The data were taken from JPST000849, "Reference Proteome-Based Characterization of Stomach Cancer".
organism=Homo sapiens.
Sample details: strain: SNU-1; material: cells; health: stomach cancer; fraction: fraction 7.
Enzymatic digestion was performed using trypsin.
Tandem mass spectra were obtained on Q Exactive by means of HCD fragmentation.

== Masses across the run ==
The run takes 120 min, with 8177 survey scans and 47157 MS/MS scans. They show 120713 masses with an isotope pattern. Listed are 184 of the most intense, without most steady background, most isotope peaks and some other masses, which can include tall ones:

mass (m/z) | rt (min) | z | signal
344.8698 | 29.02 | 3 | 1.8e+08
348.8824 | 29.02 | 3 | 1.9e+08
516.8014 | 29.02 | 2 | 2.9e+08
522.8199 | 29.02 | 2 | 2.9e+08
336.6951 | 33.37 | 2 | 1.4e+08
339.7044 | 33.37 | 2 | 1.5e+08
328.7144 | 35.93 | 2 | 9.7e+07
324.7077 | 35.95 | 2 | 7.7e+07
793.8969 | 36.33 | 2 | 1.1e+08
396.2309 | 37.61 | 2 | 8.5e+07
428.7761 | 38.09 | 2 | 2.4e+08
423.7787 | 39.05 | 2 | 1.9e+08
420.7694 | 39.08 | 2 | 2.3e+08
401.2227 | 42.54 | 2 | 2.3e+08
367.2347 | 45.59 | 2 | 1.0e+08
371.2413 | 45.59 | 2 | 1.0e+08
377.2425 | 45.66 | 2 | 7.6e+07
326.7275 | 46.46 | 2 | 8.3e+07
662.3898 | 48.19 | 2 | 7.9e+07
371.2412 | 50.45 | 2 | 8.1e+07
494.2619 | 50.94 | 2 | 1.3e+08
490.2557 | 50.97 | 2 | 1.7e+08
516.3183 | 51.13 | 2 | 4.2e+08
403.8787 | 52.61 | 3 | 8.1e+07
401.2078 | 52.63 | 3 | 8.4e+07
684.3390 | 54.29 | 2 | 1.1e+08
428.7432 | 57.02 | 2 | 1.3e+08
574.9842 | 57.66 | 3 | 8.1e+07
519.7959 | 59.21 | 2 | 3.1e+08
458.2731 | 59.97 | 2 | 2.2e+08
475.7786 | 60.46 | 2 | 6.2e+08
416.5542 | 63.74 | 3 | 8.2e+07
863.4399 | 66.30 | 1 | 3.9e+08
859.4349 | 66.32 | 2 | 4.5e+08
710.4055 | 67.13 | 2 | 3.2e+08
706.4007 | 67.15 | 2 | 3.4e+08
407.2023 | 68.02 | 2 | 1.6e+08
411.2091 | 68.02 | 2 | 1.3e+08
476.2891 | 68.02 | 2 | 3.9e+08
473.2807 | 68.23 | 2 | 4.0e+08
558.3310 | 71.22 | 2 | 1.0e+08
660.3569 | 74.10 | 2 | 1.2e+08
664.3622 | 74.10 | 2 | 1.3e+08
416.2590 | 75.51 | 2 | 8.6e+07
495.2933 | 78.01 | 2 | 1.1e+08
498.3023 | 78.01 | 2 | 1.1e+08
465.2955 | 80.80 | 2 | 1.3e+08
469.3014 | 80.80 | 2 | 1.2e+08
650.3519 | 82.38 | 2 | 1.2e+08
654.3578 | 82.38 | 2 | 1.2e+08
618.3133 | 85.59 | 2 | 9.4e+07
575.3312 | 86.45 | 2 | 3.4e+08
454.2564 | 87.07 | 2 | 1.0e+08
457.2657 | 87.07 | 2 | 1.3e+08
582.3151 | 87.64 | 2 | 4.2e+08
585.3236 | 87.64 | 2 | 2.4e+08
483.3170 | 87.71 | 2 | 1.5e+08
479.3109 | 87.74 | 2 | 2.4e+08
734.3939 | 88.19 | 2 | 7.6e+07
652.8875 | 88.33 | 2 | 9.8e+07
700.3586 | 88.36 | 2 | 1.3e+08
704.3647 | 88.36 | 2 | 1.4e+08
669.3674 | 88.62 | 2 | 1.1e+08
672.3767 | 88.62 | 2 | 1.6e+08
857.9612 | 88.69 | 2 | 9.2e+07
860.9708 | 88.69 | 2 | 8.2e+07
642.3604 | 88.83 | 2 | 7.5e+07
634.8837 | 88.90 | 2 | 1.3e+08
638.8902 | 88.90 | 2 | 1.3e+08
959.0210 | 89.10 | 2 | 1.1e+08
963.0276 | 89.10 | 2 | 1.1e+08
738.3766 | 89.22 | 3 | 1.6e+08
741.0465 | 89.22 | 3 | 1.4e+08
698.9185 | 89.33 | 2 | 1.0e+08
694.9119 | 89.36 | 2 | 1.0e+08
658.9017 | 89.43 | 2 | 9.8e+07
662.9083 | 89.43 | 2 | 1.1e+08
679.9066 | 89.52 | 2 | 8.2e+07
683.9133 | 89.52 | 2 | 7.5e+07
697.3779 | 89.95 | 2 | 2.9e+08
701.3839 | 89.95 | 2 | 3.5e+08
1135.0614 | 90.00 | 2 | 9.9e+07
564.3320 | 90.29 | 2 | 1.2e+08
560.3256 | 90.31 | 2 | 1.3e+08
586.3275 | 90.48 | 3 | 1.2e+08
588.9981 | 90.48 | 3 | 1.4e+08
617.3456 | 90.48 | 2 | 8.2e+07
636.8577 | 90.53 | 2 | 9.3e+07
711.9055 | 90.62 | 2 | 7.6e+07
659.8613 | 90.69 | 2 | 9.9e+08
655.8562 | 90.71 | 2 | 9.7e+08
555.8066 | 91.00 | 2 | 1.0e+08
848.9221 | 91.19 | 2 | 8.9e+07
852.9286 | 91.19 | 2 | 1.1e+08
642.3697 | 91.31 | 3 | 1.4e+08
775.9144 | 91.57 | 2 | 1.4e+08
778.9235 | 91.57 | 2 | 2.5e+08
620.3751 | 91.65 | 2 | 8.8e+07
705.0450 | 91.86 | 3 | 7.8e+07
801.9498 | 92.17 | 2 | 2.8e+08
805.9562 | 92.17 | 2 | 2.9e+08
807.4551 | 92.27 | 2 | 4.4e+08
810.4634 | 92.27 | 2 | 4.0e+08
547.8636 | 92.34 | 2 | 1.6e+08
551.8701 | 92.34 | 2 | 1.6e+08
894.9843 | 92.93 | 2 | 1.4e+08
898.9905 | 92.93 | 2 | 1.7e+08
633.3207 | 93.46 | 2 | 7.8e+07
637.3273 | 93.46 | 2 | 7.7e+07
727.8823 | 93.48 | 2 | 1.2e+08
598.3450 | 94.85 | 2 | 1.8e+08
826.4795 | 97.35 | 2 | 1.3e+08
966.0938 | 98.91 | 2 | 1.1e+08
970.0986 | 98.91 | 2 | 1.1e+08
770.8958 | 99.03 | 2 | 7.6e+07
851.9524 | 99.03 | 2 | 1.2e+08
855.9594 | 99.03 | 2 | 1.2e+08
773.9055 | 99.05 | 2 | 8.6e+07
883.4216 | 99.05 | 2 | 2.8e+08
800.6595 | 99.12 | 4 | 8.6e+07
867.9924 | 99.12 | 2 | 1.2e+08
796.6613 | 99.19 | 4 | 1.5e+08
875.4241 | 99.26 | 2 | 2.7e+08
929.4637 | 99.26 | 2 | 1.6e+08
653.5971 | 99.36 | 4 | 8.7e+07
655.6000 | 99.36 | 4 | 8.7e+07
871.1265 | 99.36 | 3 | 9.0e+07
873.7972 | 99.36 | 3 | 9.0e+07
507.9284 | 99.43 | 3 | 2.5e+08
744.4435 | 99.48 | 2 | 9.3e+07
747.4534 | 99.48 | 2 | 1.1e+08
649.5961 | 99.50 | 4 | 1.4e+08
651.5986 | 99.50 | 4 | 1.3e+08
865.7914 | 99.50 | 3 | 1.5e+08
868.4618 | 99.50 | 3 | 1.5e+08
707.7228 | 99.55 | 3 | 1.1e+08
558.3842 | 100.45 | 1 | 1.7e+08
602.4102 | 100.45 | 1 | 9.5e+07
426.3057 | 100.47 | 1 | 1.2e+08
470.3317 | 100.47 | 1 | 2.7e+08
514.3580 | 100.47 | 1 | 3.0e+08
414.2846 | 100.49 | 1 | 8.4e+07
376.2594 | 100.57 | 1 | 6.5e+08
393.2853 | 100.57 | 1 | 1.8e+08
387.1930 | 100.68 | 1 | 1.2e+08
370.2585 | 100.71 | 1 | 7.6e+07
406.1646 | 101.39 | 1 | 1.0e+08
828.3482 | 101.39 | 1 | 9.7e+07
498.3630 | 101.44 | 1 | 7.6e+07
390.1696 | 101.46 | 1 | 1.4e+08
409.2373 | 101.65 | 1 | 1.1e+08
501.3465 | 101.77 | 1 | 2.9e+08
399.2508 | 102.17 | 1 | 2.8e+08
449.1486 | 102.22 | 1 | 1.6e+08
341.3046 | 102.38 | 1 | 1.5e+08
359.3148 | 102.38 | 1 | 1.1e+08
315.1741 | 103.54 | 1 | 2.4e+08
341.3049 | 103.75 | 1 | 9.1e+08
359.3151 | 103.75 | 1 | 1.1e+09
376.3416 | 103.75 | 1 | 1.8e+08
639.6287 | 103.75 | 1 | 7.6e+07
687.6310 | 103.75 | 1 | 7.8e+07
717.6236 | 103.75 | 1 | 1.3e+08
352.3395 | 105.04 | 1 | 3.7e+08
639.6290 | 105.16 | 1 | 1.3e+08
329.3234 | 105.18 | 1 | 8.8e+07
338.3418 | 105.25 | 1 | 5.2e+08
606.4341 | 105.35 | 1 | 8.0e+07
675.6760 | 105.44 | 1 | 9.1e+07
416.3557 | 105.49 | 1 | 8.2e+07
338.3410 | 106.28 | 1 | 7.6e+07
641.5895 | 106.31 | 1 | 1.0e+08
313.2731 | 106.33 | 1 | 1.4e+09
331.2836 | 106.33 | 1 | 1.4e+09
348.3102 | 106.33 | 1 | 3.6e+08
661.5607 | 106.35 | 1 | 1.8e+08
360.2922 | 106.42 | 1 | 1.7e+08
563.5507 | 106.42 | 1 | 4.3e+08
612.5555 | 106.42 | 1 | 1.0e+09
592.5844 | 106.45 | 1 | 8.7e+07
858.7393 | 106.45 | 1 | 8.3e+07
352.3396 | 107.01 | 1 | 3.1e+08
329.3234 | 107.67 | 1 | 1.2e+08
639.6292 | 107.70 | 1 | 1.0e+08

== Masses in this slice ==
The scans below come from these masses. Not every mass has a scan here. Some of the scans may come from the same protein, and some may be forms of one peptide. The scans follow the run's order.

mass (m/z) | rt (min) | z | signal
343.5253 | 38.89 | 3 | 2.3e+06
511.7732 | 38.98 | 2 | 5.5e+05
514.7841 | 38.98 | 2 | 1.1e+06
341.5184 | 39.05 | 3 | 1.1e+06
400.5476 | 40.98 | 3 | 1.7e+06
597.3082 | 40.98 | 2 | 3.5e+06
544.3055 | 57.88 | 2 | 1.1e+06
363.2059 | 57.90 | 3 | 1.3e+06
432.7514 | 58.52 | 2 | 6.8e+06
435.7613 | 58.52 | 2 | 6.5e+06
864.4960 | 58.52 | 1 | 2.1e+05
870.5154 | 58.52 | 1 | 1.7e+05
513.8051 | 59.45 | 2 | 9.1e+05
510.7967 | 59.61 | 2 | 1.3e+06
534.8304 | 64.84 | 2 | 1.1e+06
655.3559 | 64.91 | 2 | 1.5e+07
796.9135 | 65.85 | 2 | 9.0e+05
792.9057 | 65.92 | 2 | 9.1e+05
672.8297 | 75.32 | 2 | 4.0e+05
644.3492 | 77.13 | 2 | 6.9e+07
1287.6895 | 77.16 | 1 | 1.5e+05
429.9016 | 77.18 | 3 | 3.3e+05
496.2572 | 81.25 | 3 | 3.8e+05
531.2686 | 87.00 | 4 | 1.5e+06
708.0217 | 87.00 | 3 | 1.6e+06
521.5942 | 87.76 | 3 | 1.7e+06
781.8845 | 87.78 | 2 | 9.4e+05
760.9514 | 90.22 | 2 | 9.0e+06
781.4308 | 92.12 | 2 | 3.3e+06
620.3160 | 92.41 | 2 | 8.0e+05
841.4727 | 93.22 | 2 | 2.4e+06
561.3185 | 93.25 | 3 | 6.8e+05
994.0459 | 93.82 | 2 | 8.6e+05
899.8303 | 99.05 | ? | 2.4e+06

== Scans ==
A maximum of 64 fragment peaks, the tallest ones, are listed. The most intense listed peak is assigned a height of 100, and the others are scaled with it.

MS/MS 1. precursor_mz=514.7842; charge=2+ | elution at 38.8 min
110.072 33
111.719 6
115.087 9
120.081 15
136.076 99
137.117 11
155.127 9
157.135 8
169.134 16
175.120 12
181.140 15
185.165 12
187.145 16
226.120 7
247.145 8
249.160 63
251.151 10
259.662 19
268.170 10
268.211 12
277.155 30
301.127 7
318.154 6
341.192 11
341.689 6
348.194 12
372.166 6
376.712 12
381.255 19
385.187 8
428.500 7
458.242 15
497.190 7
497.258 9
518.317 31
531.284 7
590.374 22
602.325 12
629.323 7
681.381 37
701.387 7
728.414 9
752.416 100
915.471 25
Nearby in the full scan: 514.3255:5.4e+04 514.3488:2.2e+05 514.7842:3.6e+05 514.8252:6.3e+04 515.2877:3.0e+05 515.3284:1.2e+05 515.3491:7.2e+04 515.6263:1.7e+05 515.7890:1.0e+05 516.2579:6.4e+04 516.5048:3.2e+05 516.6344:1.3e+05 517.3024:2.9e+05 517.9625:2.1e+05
Rank 1: LYAYHLSR[+6.0201] (firm)
From: Dipeptidyl peptidase 3 (DPP3, Q9NY33)
Peaks accounted for: 110.072 -> imm(H); 136.076 -> imm(Y); 181.140 -> y1; 249.160 -> a2; 251.151 -> y4-NH3²⁺; 259.662 -> y4²⁺; 268.170 -> y2; 277.155 -> b2; 301.127 -> internal YH; 341.192 -> y5²⁺; 348.194 -> b3; 372.166 -> internal AYH; 376.712 -> y6²⁺; 381.255 -> y3; 458.242 -> y7²⁺; 518.317 -> y4; 681.381 -> y5; 752.416 -> y6; 915.471 -> y7

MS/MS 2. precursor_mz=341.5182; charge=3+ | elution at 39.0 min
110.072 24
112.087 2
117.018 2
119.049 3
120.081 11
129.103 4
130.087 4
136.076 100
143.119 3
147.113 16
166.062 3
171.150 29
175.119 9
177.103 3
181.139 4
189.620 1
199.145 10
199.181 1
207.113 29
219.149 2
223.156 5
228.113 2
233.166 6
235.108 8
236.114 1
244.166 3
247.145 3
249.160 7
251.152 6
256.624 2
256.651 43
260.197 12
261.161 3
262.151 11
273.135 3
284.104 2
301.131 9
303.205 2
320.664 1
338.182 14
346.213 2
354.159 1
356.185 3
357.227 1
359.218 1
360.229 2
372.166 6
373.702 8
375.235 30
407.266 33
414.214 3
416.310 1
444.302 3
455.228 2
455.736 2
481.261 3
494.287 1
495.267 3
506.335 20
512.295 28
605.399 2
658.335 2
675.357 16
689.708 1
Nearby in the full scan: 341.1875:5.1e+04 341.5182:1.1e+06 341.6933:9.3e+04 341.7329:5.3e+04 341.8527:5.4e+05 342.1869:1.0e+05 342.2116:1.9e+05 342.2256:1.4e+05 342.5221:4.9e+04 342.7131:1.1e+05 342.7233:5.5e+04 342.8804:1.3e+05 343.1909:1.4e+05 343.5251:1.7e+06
Compared with scan 1, this peptide measures about 6.02 Da lighter. Shifted by that mass, divided by the ion's charge: that scan's y1 to 175.119, y2 to 262.151, y3 to 375.235, y4 to 512.295, y4²⁺ to 256.651.
Rank 1: LYAYHLSR (firm)
From: Dipeptidyl peptidase 3 (DPP3, Q9NY33)
Peaks accounted for: 110.072 -> imm(H); 112.087 -> imm(R-NH3); 136.076 -> imm(Y); 175.119 -> y1; 207.113 -> internal YA-CO; 223.156 -> internal HL-CO; 235.108 -> internal YA; 249.160 -> a2; 251.152 -> internal HL; 256.651 -> y4²⁺; 262.151 -> y2; 273.135 -> internal YH-CO; 301.131 -> internal YH; 338.182 -> y5²⁺; 357.227 -> y3-H2O; 372.166 -> internal AYH; 373.702 -> y6²⁺; 375.235 -> y3; 414.214 -> internal YHL; 494.287 -> y4-H2O; 495.267 -> y4-NH3; 512.295 -> y4; 658.335 -> y5-NH3; 675.357 -> y5

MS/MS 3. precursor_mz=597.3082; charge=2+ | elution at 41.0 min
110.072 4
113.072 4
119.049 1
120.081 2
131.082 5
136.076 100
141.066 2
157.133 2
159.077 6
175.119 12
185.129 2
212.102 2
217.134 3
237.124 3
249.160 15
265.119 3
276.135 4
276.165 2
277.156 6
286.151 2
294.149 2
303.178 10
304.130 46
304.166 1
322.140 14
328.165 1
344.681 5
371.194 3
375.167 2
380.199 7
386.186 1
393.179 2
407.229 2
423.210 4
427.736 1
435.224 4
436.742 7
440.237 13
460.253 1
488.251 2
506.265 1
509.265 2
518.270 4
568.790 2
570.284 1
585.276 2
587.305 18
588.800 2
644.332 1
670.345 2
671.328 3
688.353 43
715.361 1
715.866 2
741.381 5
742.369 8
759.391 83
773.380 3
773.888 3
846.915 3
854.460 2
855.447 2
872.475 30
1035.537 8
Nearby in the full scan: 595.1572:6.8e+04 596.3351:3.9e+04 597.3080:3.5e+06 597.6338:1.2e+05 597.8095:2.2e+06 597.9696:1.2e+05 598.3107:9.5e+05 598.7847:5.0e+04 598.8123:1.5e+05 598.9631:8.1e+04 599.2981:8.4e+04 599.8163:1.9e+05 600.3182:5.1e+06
Rank 1: GTYLATFHQR (firm)
From: Eukaryotic translation initiation factor 3 subunit B (EIF3B, P55884)
Peaks accounted for: 110.072 -> imm(H); 120.081 -> imm(F); 131.082 -> a2; 136.076 -> imm(Y); 141.066 -> b2-H2O; 157.133 -> internal LA-CO; 159.077 -> b2; 175.119 -> y1; 185.129 -> internal LA; 237.124 -> internal TY-CO; 249.160 -> internal YL-CO; 265.119 -> internal TY; 277.156 -> internal YL; 286.151 -> y2-NH3; 294.149 -> a3; 303.178 -> y2; 304.130 -> b3-H2O; 322.140 -> b3; 344.681 -> y5²⁺; 371.194 -> y6-H2O²⁺; 380.199 -> y6²⁺; 407.229 -> a4; 423.210 -> y3-NH3; 427.736 -> y7-H2O²⁺; 435.224 -> b4; 436.742 -> y7²⁺; 440.237 -> y3; 488.251 -> b5-H2O; 506.265 -> b5; 509.265 -> y8-H2O²⁺; 518.270 -> y8²⁺; 570.284 -> y4-NH3; 587.305 -> y4; 588.800 -> precursor-NH3²⁺; 670.345 -> y5-H2O; 671.328 -> y5-NH3; 688.353 -> y5; 741.381 -> y6-H2O; 742.369 -> y6-NH3; 759.391 -> y6; 854.460 -> y7-H2O; 855.447 -> y7-NH3; 872.475 -> y7; 1035.537 -> y8

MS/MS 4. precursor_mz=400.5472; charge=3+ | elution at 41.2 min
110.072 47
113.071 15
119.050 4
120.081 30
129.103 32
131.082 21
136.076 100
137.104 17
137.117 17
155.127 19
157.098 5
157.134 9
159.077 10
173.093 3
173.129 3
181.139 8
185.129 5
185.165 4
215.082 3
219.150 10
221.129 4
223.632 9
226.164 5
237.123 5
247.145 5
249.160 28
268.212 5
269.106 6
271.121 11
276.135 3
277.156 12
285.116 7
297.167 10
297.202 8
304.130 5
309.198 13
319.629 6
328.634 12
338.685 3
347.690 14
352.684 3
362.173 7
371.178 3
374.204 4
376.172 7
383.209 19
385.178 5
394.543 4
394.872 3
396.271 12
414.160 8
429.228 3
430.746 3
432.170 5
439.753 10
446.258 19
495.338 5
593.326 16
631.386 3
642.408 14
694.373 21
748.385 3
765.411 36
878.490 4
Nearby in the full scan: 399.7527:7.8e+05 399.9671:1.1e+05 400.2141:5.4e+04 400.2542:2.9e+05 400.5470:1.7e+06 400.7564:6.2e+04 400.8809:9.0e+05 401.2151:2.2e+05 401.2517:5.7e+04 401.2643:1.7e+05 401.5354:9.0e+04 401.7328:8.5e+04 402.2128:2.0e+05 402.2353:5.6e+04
Against scan 3, this peptide measures about 6.02 Da heavier. The peaks in common include scan 3's b2. Moved by the same mass: that scan's y1 to 181.139, y2 to 309.198, y3 to 446.258, y4 to 593.326, y5 to 694.373.
Rank 1: GTYLATFHQR[+6.0201] (firm)
From: Eukaryotic translation initiation factor 3 subunit B (EIF3B, P55884)
Peaks accounted for: 110.072 -> imm(H); 120.081 -> imm(F); 131.082 -> a2; 136.076 -> imm(Y); 157.134 -> internal LA-CO; 159.077 -> b2; 173.093 -> internal AT; 181.139 -> y1; 185.129 -> internal LA; 223.632 -> y3²⁺; 249.160 -> internal YL-CO; 277.156 -> internal YL; 297.167 -> y4²⁺; 304.130 -> b3-H2O; 309.198 -> y2; 338.685 -> y5-H2O²⁺; 347.690 -> y5²⁺; 374.204 -> y6-H2O²⁺; 383.209 -> y6²⁺; 394.543 -> precursor-H2O³⁺; 394.872 -> precursor-NH3³⁺; 429.228 -> y3-NH3; 430.746 -> y7-H2O²⁺; 439.753 -> y7²⁺; 446.258 -> y3; 593.326 -> y4; 694.373 -> y5; 748.385 -> y6-NH3; 765.411 -> y6; 878.490 -> y7

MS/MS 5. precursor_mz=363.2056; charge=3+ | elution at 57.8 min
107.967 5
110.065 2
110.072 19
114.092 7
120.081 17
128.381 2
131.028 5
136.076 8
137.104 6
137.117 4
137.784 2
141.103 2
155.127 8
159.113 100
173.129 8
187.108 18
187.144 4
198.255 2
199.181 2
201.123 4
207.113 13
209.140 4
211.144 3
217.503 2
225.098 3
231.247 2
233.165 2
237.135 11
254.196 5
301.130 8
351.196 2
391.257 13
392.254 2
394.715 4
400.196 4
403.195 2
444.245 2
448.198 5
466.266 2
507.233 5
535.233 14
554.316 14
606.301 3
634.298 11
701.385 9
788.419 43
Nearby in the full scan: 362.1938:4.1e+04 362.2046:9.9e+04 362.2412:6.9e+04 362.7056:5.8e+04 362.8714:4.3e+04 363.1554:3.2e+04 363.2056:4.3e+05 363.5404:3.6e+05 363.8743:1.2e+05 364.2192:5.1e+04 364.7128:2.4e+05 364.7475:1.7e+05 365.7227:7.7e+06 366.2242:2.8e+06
Rank 1: ISVSFYHVK[+8.0142] (firm)
From: Eukaryotic translation initiation factor 3 subunit B (EIF3B, P55884)
Peaks accounted for: 110.072 -> imm(H); 120.081 -> imm(F); 136.076 -> imm(Y); 137.117 -> y1-H2O; 155.127 -> y1; 173.129 -> a2; 201.123 -> b2; 254.196 -> y2; 351.196 -> y5²⁺; 391.257 -> y3; 394.715 -> y6²⁺; 400.196 -> internal YHV; 444.245 -> y7²⁺; 448.198 -> internal FYH; 535.233 -> internal SFYH; 554.316 -> y4; 701.385 -> y5; 788.419 -> y6

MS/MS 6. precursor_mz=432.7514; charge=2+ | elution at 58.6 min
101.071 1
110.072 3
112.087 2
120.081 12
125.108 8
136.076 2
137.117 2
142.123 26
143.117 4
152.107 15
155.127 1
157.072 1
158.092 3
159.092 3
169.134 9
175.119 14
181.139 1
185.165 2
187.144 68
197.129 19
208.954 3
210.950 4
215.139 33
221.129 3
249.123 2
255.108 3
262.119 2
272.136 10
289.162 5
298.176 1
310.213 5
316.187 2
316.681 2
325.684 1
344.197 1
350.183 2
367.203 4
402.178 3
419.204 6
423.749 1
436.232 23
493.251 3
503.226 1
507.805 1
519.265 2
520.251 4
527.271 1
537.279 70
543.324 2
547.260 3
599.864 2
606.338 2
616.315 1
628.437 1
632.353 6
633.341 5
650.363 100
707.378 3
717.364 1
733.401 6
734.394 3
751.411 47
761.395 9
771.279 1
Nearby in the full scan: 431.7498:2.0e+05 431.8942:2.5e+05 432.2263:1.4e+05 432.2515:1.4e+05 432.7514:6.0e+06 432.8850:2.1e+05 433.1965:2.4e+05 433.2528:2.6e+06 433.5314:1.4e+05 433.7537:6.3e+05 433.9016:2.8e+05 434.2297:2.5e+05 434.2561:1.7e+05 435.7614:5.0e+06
Rank 1: LTLTFNR (firm)
From: ATP synthase F(1) complex subunit gamma, mitochondrial (ATP5F1C, P36542)
Peaks accounted for: 112.087 -> imm(R-NH3); 120.081 -> imm(F); 158.092 -> y1-NH3; 175.119 -> y1; 187.144 -> a2; 197.129 -> b2-H2O; 215.139 -> b2; 221.129 -> internal TF-CO; 249.123 -> internal TF; 262.119 -> internal FN; 272.136 -> y2-NH3; 289.162 -> y2; 298.176 -> internal TLT-H2O; 310.213 -> b3-H2O; 316.187 -> internal TLT; 316.681 -> y5-H2O²⁺; 325.684 -> y5²⁺; 367.203 -> y6-H2O²⁺; 419.204 -> y3-NH3; 423.749 -> precursor-H2O²⁺; 436.232 -> y3; 519.265 -> y4-H2O; 520.251 -> y4-NH3; 537.279 -> y4; 632.353 -> y5-H2O; 633.341 -> y5-NH3; 650.363 -> y5; 733.401 -> y6-H2O; 751.411 -> y6

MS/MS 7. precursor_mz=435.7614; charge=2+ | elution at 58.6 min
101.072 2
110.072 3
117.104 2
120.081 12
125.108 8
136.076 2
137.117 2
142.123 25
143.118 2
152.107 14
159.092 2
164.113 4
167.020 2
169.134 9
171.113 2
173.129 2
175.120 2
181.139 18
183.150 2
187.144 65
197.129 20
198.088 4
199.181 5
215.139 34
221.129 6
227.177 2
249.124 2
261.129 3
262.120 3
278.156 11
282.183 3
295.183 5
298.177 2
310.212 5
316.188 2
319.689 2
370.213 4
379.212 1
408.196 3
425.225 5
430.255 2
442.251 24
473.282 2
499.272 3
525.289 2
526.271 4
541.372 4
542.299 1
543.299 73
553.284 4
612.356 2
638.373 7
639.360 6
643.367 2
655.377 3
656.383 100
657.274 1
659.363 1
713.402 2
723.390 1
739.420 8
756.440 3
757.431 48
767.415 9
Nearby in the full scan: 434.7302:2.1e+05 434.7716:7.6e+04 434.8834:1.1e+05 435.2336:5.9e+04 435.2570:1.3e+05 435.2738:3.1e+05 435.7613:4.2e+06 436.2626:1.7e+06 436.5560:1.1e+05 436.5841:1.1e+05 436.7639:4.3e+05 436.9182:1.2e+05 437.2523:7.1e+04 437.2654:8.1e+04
Compared with scan 6, the neutral mass is about 6.02 Da heavier. The peaks in common include scan 6's b2. Moved by the same mass: that scan's y1 to 181.139, y2 to 295.183, y3 to 442.251, y4 to 543.299, y5 to 656.383.
Rank 1: LTLTFNR[+6.0201] (firm)
From: ATP synthase F(1) complex subunit gamma, mitochondrial (ATP5F1C, P36542)
Peaks accounted for: 120.081 -> imm(F); 164.113 -> y1-NH3; 181.139 -> y1; 187.144 -> a2; 197.129 -> b2-H2O; 215.139 -> b2; 221.129 -> internal TF-CO; 249.124 -> internal TF; 262.120 -> internal FN; 278.156 -> y2-NH3; 295.183 -> y2; 298.177 -> internal TLT-H2O; 310.212 -> b3-H2O; 316.188 -> internal TLT; 319.689 -> y5-H2O²⁺; 370.213 -> y6-H2O²⁺; 425.225 -> y3-NH3; 442.251 -> y3; 525.289 -> y4-H2O; 526.271 -> y4-NH3; 543.299 -> y4; 638.373 -> y5-H2O; 639.360 -> y5-NH3; 656.383 -> y5; 739.420 -> y6-H2O; 757.431 -> y6

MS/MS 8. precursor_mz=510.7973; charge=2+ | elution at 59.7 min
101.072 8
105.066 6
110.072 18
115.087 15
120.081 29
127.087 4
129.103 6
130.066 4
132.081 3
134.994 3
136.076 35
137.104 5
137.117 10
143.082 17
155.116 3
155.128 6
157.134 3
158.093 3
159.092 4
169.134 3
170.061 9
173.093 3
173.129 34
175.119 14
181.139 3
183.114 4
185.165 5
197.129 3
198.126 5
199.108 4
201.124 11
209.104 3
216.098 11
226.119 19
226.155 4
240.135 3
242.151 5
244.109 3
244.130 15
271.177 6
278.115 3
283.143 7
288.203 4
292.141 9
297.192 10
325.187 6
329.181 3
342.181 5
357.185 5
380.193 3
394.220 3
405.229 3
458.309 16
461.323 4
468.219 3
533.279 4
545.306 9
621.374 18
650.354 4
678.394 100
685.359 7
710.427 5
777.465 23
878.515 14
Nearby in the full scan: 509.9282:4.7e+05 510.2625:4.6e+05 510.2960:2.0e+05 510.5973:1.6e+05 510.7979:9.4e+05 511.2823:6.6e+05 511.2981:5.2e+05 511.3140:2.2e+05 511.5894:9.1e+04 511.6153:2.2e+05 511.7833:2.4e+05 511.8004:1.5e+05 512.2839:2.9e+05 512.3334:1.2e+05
Rank 1: AATVGYGILR (firm)
From: Isoaspartyl peptidase/L-asparaginase (ASRGL1, Q7L266)
Peaks accounted for: 115.087 -> a2; 136.076 -> imm(Y); 143.082 -> b2; 158.093 -> y1-NH3; 173.093 -> internal AT; 173.129 -> internal TV-CO; 175.119 -> y1; 183.114 -> internal TV-H2O; 201.124 -> internal TV; 226.119 -> b3-H2O; 244.130 -> b3; 271.177 -> y2-NH3; 278.115 -> internal GYG; 288.203 -> y2; 325.187 -> b4-H2O; 329.181 -> internal ATVG; 458.309 -> y4; 621.374 -> y5; 678.394 -> y6; 777.465 -> y7; 878.515 -> y8

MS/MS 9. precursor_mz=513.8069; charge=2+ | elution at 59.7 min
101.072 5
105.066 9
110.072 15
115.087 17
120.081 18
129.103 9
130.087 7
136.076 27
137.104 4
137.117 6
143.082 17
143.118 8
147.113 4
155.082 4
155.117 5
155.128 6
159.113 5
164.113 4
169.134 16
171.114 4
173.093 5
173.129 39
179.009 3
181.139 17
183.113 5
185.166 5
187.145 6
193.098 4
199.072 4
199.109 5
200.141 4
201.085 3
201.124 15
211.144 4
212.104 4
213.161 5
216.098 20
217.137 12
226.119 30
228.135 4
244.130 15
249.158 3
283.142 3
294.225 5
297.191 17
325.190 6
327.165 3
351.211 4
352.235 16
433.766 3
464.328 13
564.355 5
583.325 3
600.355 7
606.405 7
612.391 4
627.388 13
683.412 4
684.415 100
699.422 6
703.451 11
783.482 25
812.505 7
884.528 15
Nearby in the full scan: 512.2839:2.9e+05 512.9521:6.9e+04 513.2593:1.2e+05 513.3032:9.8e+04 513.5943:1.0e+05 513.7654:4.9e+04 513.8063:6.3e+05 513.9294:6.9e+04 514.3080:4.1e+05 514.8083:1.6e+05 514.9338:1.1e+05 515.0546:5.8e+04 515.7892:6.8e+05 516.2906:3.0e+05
Compared with scan 8, the neutral mass is about 6.02 Da heavier. The peaks in common include that scan's b2 and b3. Moved by the same mass: scan 8's y1 to 181.139, y2 to 294.225, y4 to 464.328, y5 to 627.388, y6 to 684.415.
Rank 1: AATVGYGILR[+6.0201] (firm)
From: Isoaspartyl peptidase/L-asparaginase (ASRGL1, Q7L266)
Peaks accounted for: 115.087 -> a2; 136.076 -> imm(Y); 143.082 -> b2; 143.118 -> internal GI-CO; 155.082 -> internal AT-H2O; 164.113 -> y1-NH3; 171.114 -> internal GI; 173.093 -> internal AT; 173.129 -> internal TV-CO; 181.139 -> y1; 183.113 -> internal TV-H2O; 201.124 -> internal TV; 226.119 -> b3-H2O; 244.130 -> b3; 294.225 -> y2; 325.190 -> b4-H2O; 433.766 -> y8-H2O²⁺; 464.328 -> y4; 627.388 -> y5; 684.415 -> y6; 783.482 -> y7; 884.528 -> y8

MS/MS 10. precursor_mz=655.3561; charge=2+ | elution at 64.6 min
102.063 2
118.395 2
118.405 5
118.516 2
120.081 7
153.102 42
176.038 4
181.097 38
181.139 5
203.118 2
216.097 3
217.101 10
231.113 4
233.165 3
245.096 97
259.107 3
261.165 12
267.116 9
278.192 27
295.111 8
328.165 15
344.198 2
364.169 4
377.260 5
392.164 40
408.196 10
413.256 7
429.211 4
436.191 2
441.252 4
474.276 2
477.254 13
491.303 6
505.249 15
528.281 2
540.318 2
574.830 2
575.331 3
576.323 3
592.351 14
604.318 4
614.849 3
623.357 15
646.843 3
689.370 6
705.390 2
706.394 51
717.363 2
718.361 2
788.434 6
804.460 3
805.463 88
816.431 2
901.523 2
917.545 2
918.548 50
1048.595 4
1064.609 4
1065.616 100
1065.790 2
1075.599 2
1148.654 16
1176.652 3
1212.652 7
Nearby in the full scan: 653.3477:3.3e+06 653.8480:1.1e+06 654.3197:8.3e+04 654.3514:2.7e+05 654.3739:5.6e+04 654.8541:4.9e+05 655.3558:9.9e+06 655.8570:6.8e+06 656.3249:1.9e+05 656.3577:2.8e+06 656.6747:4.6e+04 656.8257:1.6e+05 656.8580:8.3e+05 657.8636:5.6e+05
Rank 1: PM[+15.9949]FIVNTNVPR[+6.0201] (firm)
From: Macrophage migration inhibitory factor (MIF, P14174)
Peaks accounted for: 120.081 -> imm(F); 181.097 -> b2-CH4SO; 181.139 -> y1; 216.097 -> internal NT; 217.101 -> a2; 245.096 -> b2; 261.165 -> y2-NH3; 267.116 -> internal M[+15.9949]F-CO; 278.192 -> y2; 295.111 -> internal M[+15.9949]F; 328.165 -> b3-CH4SO; 364.169 -> a3; 377.260 -> y3; 392.164 -> b3; 408.196 -> internal M[+15.9949]FI; 429.211 -> internal VNTN; 441.252 -> b4-CH4SO; 474.276 -> y4-NH3; 477.254 -> a4; 491.303 -> y4; 505.249 -> b4; 540.318 -> b5-CH4SO; 576.323 -> a5; 592.351 -> y5; 604.318 -> b5; 623.357 -> precursor-CH4SO²⁺; 646.843 -> precursor-NH3²⁺; 689.370 -> y6-NH3; 706.394 -> y6; 718.361 -> b6; 788.434 -> y7-NH3; 805.463 -> y7; 901.523 -> y8-NH3; 918.548 -> y8; 1048.595 -> y9-NH3; 1065.616 -> y9; 1148.654 -> y10-CH4SO; 1212.652 -> y10

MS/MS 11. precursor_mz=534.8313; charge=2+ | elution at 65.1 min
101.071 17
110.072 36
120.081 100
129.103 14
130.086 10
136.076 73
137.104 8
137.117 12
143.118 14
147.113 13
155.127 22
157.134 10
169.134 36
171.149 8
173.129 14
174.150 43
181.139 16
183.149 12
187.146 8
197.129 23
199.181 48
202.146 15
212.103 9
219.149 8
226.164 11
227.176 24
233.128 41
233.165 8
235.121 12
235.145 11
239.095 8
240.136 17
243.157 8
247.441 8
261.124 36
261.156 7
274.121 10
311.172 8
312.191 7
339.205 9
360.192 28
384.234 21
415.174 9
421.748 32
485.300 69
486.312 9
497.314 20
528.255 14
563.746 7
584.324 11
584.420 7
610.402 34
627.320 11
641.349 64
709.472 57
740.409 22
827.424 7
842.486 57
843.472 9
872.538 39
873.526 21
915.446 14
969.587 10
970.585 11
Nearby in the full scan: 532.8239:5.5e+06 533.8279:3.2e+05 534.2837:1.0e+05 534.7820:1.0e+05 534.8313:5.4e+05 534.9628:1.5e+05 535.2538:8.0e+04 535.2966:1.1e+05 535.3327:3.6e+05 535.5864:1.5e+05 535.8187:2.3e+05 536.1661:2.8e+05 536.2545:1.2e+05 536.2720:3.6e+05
Rank 1: VPYVIISAAK[+8.0142] (firm)
From: DNA polymerase delta catalytic subunit (POLD1, P28340)
Peaks accounted for: 136.076 -> imm(Y); 137.117 -> y1-H2O; 155.127 -> y1; 169.134 -> a2; 197.129 -> b2; 226.164 -> y2; 360.192 -> b3; 384.234 -> y4; 485.300 -> y9²⁺; 497.314 -> y5; 610.402 -> y6; 709.472 -> y7; 872.538 -> y8; 969.587 -> y9; 970.585 -> y9+i

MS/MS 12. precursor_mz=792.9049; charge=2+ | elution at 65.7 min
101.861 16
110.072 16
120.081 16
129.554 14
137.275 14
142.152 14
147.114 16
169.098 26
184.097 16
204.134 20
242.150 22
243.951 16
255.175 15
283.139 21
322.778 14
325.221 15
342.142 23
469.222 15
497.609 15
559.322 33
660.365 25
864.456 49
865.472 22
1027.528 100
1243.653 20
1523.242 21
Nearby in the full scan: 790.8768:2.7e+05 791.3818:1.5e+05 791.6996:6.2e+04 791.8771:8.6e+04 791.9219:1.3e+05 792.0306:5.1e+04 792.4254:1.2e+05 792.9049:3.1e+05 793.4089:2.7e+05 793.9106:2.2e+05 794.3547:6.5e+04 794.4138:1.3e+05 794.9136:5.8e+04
Rank 1: VSANSVYGFTGAQVGK (good)
From: DNA polymerase delta catalytic subunit (POLD1, P28340)
Peaks accounted for: 120.081 -> imm(F); 147.114 -> y1; 169.098 -> b2-H2O; 204.134 -> y2; 559.322 -> y6; 660.365 -> y7; 864.456 -> y9; 1027.528 -> y10

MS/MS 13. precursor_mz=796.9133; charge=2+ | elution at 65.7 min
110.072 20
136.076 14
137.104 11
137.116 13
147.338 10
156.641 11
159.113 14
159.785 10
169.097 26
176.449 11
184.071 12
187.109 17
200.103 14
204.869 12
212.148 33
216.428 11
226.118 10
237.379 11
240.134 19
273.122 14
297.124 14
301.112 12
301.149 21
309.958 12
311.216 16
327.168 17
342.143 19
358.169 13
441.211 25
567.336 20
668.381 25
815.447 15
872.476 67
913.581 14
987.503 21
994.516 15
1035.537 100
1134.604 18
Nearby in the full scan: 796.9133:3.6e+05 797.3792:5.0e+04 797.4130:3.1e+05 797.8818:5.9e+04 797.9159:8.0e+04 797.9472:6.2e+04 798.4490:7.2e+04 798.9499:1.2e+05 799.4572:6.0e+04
Compared with scan 12, this peptide measures about 8.02 Da heavier. Moved by the same mass: scan 12's y2 to 212.148, y6 to 567.336, y7 to 668.381, y9 to 872.476, y10 to 1035.537.
Rank 1: VSANSVYGFTGAQVGK[+8.0142] (firm)
From: DNA polymerase delta catalytic subunit (POLD1, P28340)
Peaks accounted for: 136.076 -> imm(Y); 137.116 -> y1-H2O; 159.113 -> a2; 169.097 -> b2-H2O; 187.109 -> b2; 200.103 -> internal AQ; 212.148 -> y2; 240.134 -> b3-H2O; 273.122 -> internal SAN; 301.149 -> internal NSV; 311.216 -> y3; 441.211 -> b5-H2O; 567.336 -> y6; 668.381 -> y7; 815.447 -> y8; 872.476 -> y9; 1035.537 -> y10; 1134.604 -> y11

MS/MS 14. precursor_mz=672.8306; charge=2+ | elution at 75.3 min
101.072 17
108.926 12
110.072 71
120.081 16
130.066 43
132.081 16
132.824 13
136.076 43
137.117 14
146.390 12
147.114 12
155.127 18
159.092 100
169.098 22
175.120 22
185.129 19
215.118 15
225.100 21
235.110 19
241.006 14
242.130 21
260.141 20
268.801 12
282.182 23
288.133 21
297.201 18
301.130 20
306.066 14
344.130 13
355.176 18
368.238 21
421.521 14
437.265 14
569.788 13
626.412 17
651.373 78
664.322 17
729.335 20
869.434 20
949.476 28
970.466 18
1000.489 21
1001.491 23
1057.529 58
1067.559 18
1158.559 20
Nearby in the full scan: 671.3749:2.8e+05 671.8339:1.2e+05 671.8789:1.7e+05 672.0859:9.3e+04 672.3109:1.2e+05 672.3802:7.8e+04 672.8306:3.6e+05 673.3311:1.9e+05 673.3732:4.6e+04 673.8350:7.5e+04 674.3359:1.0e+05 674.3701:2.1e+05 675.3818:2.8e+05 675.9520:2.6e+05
Rank 1: WTSTSMPWAAAK[+8.0142] (firm)
From: Isoaspartyl peptidase/L-asparaginase (ASRGL1, Q7L266)
Peaks accounted for: 137.117 -> y1-H2O; 155.127 -> y1; 159.092 -> imm(W); 260.141 -> a2; 288.133 -> b2; 297.201 -> y3; 355.176 -> internal PWA; 368.238 -> y4; 651.373 -> y6; 664.322 -> precursor-NH3²⁺; 869.434 -> y8; 1057.529 -> y10; 1158.559 -> y11

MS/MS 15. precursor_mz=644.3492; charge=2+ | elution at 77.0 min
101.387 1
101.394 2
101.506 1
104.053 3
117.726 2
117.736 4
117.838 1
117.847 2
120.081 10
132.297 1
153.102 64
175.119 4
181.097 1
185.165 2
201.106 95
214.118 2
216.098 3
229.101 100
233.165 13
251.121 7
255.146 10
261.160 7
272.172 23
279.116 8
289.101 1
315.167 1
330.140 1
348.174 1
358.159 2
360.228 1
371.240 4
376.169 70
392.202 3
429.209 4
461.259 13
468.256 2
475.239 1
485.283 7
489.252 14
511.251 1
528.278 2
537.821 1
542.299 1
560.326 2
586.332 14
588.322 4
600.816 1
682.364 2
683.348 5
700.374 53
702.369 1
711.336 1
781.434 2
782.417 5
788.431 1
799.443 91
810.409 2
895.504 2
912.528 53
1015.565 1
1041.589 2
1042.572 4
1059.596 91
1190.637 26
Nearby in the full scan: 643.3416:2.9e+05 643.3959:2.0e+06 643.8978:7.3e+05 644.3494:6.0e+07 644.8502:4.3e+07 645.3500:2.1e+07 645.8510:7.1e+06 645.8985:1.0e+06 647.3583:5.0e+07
Rank 1: PMFIVNTNVPR (firm)
From: Macrophage migration inhibitory factor (MIF, P14174)
Peaks accounted for: 104.053 -> imm(M); 120.081 -> imm(F); 175.119 -> y1; 201.106 -> a2; 214.118 -> internal VN; 216.098 -> internal NT; 229.101 -> b2; 233.165 -> internal FI-CO; 251.121 -> internal MF-CO; 255.146 -> y2-NH3; 261.160 -> internal FI; 272.172 -> y2; 279.116 -> internal MF; 315.167 -> internal VNT; 330.140 -> internal NTN; 348.174 -> a3; 358.159 -> b3-H2O; 360.228 -> internal FIV; 371.240 -> y3; 376.169 -> b3; 392.202 -> internal MFI; 429.209 -> internal VNTN; 461.259 -> a4; 468.256 -> y4-NH3; 485.283 -> y4; 489.252 -> b4; 560.326 -> a5; 586.332 -> y5; 588.322 -> b5; 682.364 -> y6-H2O; 683.348 -> y6-NH3; 700.374 -> y6; 702.369 -> b6; 781.434 -> y7-H2O; 782.417 -> y7-NH3; 799.443 -> y7; 895.504 -> y8-NH3; 912.528 -> y8; 1041.589 -> y9-H2O; 1042.572 -> y9-NH3; 1059.596 -> y9; 1190.637 -> y10

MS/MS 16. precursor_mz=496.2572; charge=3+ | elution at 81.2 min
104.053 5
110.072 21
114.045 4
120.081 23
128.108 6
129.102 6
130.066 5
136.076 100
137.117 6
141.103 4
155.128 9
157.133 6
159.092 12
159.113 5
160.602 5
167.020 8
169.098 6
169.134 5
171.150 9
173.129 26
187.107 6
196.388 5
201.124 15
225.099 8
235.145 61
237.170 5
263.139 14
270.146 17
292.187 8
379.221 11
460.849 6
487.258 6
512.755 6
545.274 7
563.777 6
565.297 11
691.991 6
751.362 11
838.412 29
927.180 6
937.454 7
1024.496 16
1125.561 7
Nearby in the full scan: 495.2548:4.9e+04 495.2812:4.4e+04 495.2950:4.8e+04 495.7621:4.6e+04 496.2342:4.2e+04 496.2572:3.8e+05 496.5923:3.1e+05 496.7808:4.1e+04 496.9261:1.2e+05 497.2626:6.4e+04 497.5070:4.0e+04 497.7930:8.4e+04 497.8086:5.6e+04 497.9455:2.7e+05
Rank 1: YVVTSVSWWSHK[+8.0142] (firm)
From: Eukaryotic translation initiation factor 3 subunit B (EIF3B, P55884)
Peaks accounted for: 110.072 -> imm(H); 136.076 -> imm(Y); 137.117 -> y1-H2O; 155.128 -> y1; 159.092 -> imm(W); 159.113 -> internal SV-CO; 169.098 -> internal SV-H2O; 173.129 -> internal VT-CO; 187.107 -> internal SV; 201.124 -> internal VT; 225.099 -> internal SH; 235.145 -> a2; 263.139 -> b2; 292.187 -> y2; 379.221 -> y3; 512.755 -> y8²⁺; 565.297 -> y4; 838.412 -> y6; 1024.496 -> y8; 1125.561 -> y9

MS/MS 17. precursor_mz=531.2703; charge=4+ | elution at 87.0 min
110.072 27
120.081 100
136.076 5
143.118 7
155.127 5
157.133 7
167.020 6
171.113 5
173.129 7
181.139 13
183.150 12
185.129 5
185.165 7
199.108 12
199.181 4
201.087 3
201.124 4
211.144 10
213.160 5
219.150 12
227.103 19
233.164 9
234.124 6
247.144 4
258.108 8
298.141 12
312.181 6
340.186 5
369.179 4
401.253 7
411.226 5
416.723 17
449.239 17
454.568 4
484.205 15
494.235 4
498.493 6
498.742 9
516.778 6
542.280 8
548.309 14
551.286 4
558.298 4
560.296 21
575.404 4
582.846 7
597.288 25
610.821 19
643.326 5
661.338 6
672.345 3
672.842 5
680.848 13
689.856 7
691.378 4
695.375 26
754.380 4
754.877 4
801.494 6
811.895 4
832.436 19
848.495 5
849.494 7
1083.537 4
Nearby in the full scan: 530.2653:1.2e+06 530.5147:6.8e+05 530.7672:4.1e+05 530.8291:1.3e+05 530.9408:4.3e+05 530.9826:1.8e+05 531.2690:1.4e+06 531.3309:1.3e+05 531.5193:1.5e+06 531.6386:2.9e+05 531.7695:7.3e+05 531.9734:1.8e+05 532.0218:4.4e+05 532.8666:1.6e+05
Rank 1: LPEAADFGTTSSLHFVHMR[+6.0201] (firm)
From: G-rich sequence factor 1 (GRSF1, Q12849)
Peaks accounted for: 110.072 -> imm(H); 120.081 -> imm(F); 173.129 -> internal SL-CO; 181.139 -> y1; 183.150 -> a2; 199.108 -> internal PE-CO; 201.087 -> internal EA; 201.124 -> internal SL; 211.144 -> b2; 219.150 -> internal FV-CO; 227.103 -> internal PE; 247.144 -> internal FV; 258.108 -> internal AAD; 298.141 -> internal PEA; 312.181 -> y2; 340.186 -> b3; 369.179 -> internal PEAA; 411.226 -> b4; 416.723 -> y6²⁺; 449.239 -> y3; 484.205 -> internal PEAAD; 516.778 -> y8²⁺; 548.309 -> y4; 551.286 -> y9-H2O²⁺; 560.296 -> y9²⁺; 597.288 -> b6; 610.821 -> y10²⁺; 661.338 -> y11²⁺; 680.848 -> y12-H2O²⁺; 689.856 -> y12²⁺; 695.375 -> y5; 754.380 -> y13-H2O²⁺; 754.877 -> y13-NH3²⁺; 811.895 -> y14-H2O²⁺; 832.436 -> y6

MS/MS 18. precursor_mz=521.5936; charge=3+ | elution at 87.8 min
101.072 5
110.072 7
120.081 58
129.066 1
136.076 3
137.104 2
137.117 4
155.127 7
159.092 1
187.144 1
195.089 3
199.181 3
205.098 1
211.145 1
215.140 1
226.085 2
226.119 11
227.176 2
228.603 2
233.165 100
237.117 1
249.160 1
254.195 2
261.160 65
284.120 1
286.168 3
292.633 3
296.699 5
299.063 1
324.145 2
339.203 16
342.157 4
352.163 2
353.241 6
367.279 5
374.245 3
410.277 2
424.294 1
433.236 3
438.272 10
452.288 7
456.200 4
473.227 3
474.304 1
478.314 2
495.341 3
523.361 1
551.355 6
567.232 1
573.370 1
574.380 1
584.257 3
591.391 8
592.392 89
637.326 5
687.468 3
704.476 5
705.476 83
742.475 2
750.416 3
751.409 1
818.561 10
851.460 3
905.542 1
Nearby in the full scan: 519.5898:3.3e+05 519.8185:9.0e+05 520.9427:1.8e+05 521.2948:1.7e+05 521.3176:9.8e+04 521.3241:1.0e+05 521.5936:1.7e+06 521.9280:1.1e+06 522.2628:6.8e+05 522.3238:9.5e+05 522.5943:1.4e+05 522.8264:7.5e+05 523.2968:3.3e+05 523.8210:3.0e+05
Rank 1: HGFNQQTLGFFMK[+8.0142] (firm)
From: CAAX prenyl protease 1 homolog (ZMPSTE24, O75844)
Peaks accounted for: 101.072 -> imm(Q); 110.072 -> imm(H); 120.081 -> imm(F); 137.117 -> y1-H2O; 155.127 -> y1; 195.089 -> b2; 228.603 -> b4²⁺; 284.120 -> b5-NH3²⁺; 286.168 -> y2; 292.633 -> b5²⁺; 324.145 -> b3-H2O; 342.157 -> b3; 433.236 -> y3; 456.200 -> b4; 567.232 -> b5-NH3; 584.257 -> b5; 637.326 -> y5; 750.416 -> y6; 851.460 -> y7

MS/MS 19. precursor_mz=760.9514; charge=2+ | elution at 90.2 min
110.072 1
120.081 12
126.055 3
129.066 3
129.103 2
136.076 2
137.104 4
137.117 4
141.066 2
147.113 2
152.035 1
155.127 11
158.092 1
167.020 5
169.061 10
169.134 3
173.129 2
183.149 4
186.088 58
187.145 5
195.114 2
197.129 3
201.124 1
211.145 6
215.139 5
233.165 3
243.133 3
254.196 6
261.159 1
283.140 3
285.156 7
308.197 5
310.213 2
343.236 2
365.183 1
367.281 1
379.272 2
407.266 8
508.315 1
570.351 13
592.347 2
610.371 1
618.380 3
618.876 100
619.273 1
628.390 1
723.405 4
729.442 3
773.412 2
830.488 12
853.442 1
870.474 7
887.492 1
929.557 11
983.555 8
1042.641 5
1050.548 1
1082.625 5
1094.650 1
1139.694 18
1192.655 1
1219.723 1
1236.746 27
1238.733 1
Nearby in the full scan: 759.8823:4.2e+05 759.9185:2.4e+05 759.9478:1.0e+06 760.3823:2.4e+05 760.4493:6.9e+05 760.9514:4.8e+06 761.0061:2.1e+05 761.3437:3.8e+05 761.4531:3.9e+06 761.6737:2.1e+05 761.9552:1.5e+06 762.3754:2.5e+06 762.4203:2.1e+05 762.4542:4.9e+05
Rank 1: GQVPPLVTTNFLVK[+8.0142] (firm)
From: Protein transport protein Sec24C (SEC24C, P53992)
Peaks accounted for: 120.081 -> imm(F); 137.117 -> y1-H2O; 155.127 -> y1; 158.092 -> a2; 169.061 -> b2-NH3; 169.134 -> internal VP-CO; 173.129 -> internal VT-CO; 183.149 -> internal PL-CO; 186.088 -> b2; 195.114 -> internal PP; 197.129 -> internal VP; 201.124 -> internal VT; 211.145 -> internal PL; 233.165 -> internal FL-CO; 254.196 -> y2; 261.159 -> internal FL; 285.156 -> b3; 308.197 -> internal PPL; 310.213 -> internal PLV; 365.183 -> b4-NH3; 367.281 -> y3; 407.266 -> internal VPPL; 508.315 -> internal PPLVT; 570.351 -> y10²⁺; 592.347 -> b6; 618.876 -> y11²⁺; 628.390 -> y5; 729.442 -> y6; 830.488 -> y7; 929.557 -> y8; 1042.641 -> y9; 1139.694 -> y10; 1219.723 -> y11-NH3; 1236.746 -> y11

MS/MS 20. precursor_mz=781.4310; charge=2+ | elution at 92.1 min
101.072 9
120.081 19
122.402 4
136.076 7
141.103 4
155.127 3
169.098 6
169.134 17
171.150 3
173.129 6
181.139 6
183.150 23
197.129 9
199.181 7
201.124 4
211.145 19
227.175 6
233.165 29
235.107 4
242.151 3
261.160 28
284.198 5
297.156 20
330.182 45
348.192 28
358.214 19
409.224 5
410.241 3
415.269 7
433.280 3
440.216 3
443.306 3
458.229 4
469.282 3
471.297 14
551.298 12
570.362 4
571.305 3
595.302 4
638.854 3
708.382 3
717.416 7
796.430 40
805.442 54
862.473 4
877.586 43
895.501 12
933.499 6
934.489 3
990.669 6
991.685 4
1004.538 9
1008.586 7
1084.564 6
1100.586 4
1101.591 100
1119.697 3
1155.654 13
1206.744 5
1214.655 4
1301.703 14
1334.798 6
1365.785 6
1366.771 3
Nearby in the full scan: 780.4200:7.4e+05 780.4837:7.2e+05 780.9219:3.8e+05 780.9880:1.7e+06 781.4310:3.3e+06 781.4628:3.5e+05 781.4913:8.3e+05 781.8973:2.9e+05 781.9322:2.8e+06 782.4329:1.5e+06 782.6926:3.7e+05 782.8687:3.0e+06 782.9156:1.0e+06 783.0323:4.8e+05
Rank 1: LFSLPAQPLWNNR[+6.0201] (firm)
From: Double-strand-break repair protein rad21 homolog (RAD21, O60216)
Peaks accounted for: 101.072 -> imm(Q); 120.081 -> imm(F); 141.103 -> internal PA-CO; 169.098 -> internal PA; 173.129 -> internal SL-CO; 181.139 -> y1; 183.150 -> internal LP-CO; 201.124 -> internal SL; 211.145 -> internal LP; 233.165 -> a2; 235.107 -> internal FS; 261.160 -> b2; 297.156 -> internal PAQ; 330.182 -> b3-H2O; 348.192 -> b3; 409.224 -> y3; 410.241 -> internal LPAQ; 551.298 -> y9²⁺; 595.302 -> y4; 708.382 -> y5; 805.442 -> y6; 933.499 -> y7; 1004.538 -> y8; 1084.564 -> y9-NH3; 1101.591 -> y9; 1301.703 -> y11

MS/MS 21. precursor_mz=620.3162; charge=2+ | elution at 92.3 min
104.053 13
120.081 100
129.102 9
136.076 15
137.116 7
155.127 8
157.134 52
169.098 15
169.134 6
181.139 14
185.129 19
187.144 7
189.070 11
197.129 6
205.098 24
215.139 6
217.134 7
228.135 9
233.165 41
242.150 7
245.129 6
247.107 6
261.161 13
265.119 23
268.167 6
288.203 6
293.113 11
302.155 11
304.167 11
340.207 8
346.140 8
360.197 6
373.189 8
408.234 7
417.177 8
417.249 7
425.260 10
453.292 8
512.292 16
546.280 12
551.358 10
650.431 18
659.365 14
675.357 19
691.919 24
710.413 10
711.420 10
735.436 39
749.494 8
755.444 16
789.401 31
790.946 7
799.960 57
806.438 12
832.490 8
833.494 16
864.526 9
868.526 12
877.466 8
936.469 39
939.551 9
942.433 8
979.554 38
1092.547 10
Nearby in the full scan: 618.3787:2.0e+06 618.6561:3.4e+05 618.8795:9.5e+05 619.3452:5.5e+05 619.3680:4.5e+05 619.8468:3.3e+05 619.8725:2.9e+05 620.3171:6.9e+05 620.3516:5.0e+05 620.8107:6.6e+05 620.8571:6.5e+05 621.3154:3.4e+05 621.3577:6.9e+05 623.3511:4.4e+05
Rank 1: FGVFNYSPFR[+6.0201] (firm)
From: Isoform 3 of MYND-type zinc finger-containing chromatin reader ZMYND8 (ZMYND8, Q9ULU4-3) (or a close relative)
Peaks accounted for: 120.081 -> imm(F); 136.076 -> imm(Y); 181.139 -> y1; 205.098 -> b2; 304.167 -> b3; 408.234 -> y3-NH3; 425.260 -> y3; 512.292 -> y4; 675.357 -> y5; 789.401 -> y6; 936.469 -> y7; 1092.547 -> y9

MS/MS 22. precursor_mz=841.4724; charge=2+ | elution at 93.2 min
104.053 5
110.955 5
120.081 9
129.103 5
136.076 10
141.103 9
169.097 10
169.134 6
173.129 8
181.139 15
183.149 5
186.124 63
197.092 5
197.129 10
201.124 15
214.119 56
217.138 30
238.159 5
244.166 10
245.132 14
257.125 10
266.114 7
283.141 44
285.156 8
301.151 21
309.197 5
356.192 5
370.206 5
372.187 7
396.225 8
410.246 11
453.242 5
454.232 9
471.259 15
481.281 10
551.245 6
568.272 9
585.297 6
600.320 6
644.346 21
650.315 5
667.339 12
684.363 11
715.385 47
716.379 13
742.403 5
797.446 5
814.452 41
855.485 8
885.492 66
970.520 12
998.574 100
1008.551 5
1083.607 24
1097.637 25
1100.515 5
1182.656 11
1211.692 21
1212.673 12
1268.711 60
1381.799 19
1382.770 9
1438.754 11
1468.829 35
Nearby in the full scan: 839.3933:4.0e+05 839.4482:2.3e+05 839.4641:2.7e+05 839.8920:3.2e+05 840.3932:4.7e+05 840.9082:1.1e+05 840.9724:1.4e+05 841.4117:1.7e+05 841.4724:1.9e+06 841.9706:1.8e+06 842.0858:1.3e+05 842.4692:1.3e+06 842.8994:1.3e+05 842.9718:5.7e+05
Rank 1: NVSLGNVLAVAYATQR[+6.0201] (firm)
From: Dipeptidyl peptidase 3 (DPP3, Q9NY33)
Peaks accounted for: 136.076 -> imm(Y); 173.129 -> internal SL-CO; 181.139 -> y1; 186.124 -> a2; 197.092 -> b2-NH3; 201.124 -> internal SL; 214.119 -> b2; 283.141 -> b3-H2O; 285.156 -> internal LGN; 301.151 -> b3; 309.197 -> y2; 372.187 -> internal SLGN; 396.225 -> b4-H2O; 410.246 -> y3; 453.242 -> b5-H2O; 454.232 -> b5-NH3; 471.259 -> b5; 481.281 -> y4; 568.272 -> b6-NH3; 585.297 -> b6; 644.346 -> y5; 667.339 -> b7-NH3; 684.363 -> b7; 715.385 -> y6; 797.446 -> b8; 814.452 -> y7; 885.492 -> y8; 998.574 -> y9; 1097.637 -> y10; 1211.692 -> y11; 1268.711 -> y12; 1381.799 -> y13; 1468.829 -> y14

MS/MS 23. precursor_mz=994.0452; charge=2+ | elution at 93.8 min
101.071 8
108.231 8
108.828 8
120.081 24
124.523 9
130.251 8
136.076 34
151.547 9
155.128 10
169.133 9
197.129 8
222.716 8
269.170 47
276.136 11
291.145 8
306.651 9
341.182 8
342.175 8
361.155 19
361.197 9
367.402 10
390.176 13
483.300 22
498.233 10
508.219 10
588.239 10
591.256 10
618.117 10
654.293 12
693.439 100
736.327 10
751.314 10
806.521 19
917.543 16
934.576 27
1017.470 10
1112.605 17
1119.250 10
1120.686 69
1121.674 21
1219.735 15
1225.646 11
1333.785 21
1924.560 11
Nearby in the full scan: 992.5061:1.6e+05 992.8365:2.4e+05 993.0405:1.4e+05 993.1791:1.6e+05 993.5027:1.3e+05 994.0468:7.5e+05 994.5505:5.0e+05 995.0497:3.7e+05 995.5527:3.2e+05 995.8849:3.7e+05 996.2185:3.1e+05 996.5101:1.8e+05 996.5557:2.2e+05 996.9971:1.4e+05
Rank 1: YGGTFQNVSVQLPITLNK[+8.0142] (firm)
From: AP-2 complex subunit alpha-2 (AP2A2, O94973)
Peaks accounted for: 101.071 -> imm(Q); 120.081 -> imm(F); 136.076 -> imm(Y); 155.128 -> y1; 269.170 -> y2; 276.136 -> internal FQ; 342.175 -> internal QNV; 361.155 -> b4-H2O; 390.176 -> internal FQN; 483.300 -> y4; 508.219 -> b5-H2O; 654.293 -> b6; 693.439 -> y6; 751.314 -> b7-NH3; 806.521 -> y7; 917.543 -> y8-NH3; 934.576 -> y8; 1120.686 -> y10; 1219.735 -> y11; 1333.785 -> y12

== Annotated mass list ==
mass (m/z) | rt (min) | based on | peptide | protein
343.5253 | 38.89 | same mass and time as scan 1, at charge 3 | LYAYHLSR[+6.0201] | DPP3
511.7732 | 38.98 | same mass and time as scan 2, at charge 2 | LYAYHLSR | DPP3
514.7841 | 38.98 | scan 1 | LYAYHLSR[+6.0201] | DPP3
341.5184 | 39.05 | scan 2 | LYAYHLSR | DPP3
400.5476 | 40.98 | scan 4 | GTYLATFHQR[+6.0201] | EIF3B
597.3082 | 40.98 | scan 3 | GTYLATFHQR | EIF3B
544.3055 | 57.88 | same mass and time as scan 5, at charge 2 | ISVSFYHVK[+8.0142] | EIF3B
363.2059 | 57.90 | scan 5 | ISVSFYHVK[+8.0142] | EIF3B
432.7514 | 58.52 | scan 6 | LTLTFNR | ATP5F1C
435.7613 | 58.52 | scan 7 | LTLTFNR[+6.0201] | ATP5F1C
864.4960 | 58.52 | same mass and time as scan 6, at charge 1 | LTLTFNR | ATP5F1C
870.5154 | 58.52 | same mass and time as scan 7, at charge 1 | LTLTFNR[+6.0201] | ATP5F1C
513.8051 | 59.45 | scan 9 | AATVGYGILR[+6.0201] | ASRGL1
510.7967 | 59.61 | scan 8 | AATVGYGILR | ASRGL1
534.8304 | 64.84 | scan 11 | VPYVIISAAK[+8.0142] | POLD1
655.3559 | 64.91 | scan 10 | PM[+15.9949]FIVNTNVPR[+6.0201] | MIF
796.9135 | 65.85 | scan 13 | VSANSVYGFTGAQVGK[+8.0142] | POLD1
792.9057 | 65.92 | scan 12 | VSANSVYGFTGAQVGK | POLD1
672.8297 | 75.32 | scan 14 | WTSTSMPWAAAK[+8.0142] | ASRGL1
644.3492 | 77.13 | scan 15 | PMFIVNTNVPR | MIF
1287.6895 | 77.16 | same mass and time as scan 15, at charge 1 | PMFIVNTNVPR | MIF
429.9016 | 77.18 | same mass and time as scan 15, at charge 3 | PMFIVNTNVPR | MIF
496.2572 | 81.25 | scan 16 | YVVTSVSWWSHK[+8.0142] | EIF3B
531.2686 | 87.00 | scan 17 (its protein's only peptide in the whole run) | LPEAADFGTTSSLHFVHMR[+6.0201] | GRSF1 (rests on one peptide)
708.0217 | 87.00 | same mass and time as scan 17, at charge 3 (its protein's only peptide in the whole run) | LPEAADFGTTSSLHFVHMR[+6.0201] | GRSF1 (rests on one peptide)
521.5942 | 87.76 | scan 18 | HGFNQQTLGFFMK[+8.0142] | ZMPSTE24
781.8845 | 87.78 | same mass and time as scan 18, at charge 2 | HGFNQQTLGFFMK[+8.0142] | ZMPSTE24
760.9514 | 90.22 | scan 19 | GQVPPLVTTNFLVK[+8.0142] | SEC24C
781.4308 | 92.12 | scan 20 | LFSLPAQPLWNNR[+6.0201] | RAD21
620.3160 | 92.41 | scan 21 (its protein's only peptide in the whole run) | FGVFNYSPFR[+6.0201] | ZMYND8 (or a close relative) (rests on one peptide)
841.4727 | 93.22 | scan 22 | NVSLGNVLAVAYATQR[+6.0201] | DPP3
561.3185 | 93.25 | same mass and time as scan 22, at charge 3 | NVSLGNVLAVAYATQR[+6.0201] | DPP3
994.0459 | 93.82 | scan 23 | YGGTFQNVSVQLPITLNK[+8.0142] | AP2A2
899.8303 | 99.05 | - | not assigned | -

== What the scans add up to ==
- Scans 1, 2 and 22: 2 peptides of Dipeptidyl peptidase 3 (DPP3, Q9NY33). These scans cover residues 32-39 and 406-421 of its 737 residues.
- Scans 3, 4, 5 and 16: 3 peptides of Eukaryotic translation initiation factor 3 subunit B (EIF3B, P55884). These scans cover residues 346-355, 587-595 and 665-676 of its 814 residues.
- Scans 8, 9 and 14: 2 peptides of Isoaspartyl peptidase/L-asparaginase (ASRGL1, Q7L266). These scans cover residues 30-39 and 278-289 of its 308 residues.
- Scans 11, 12 and 13: 2 peptides of DNA polymerase delta catalytic subunit (POLD1, P28340). These scans cover residues 695-710 and 922-931 of its 1107 residues.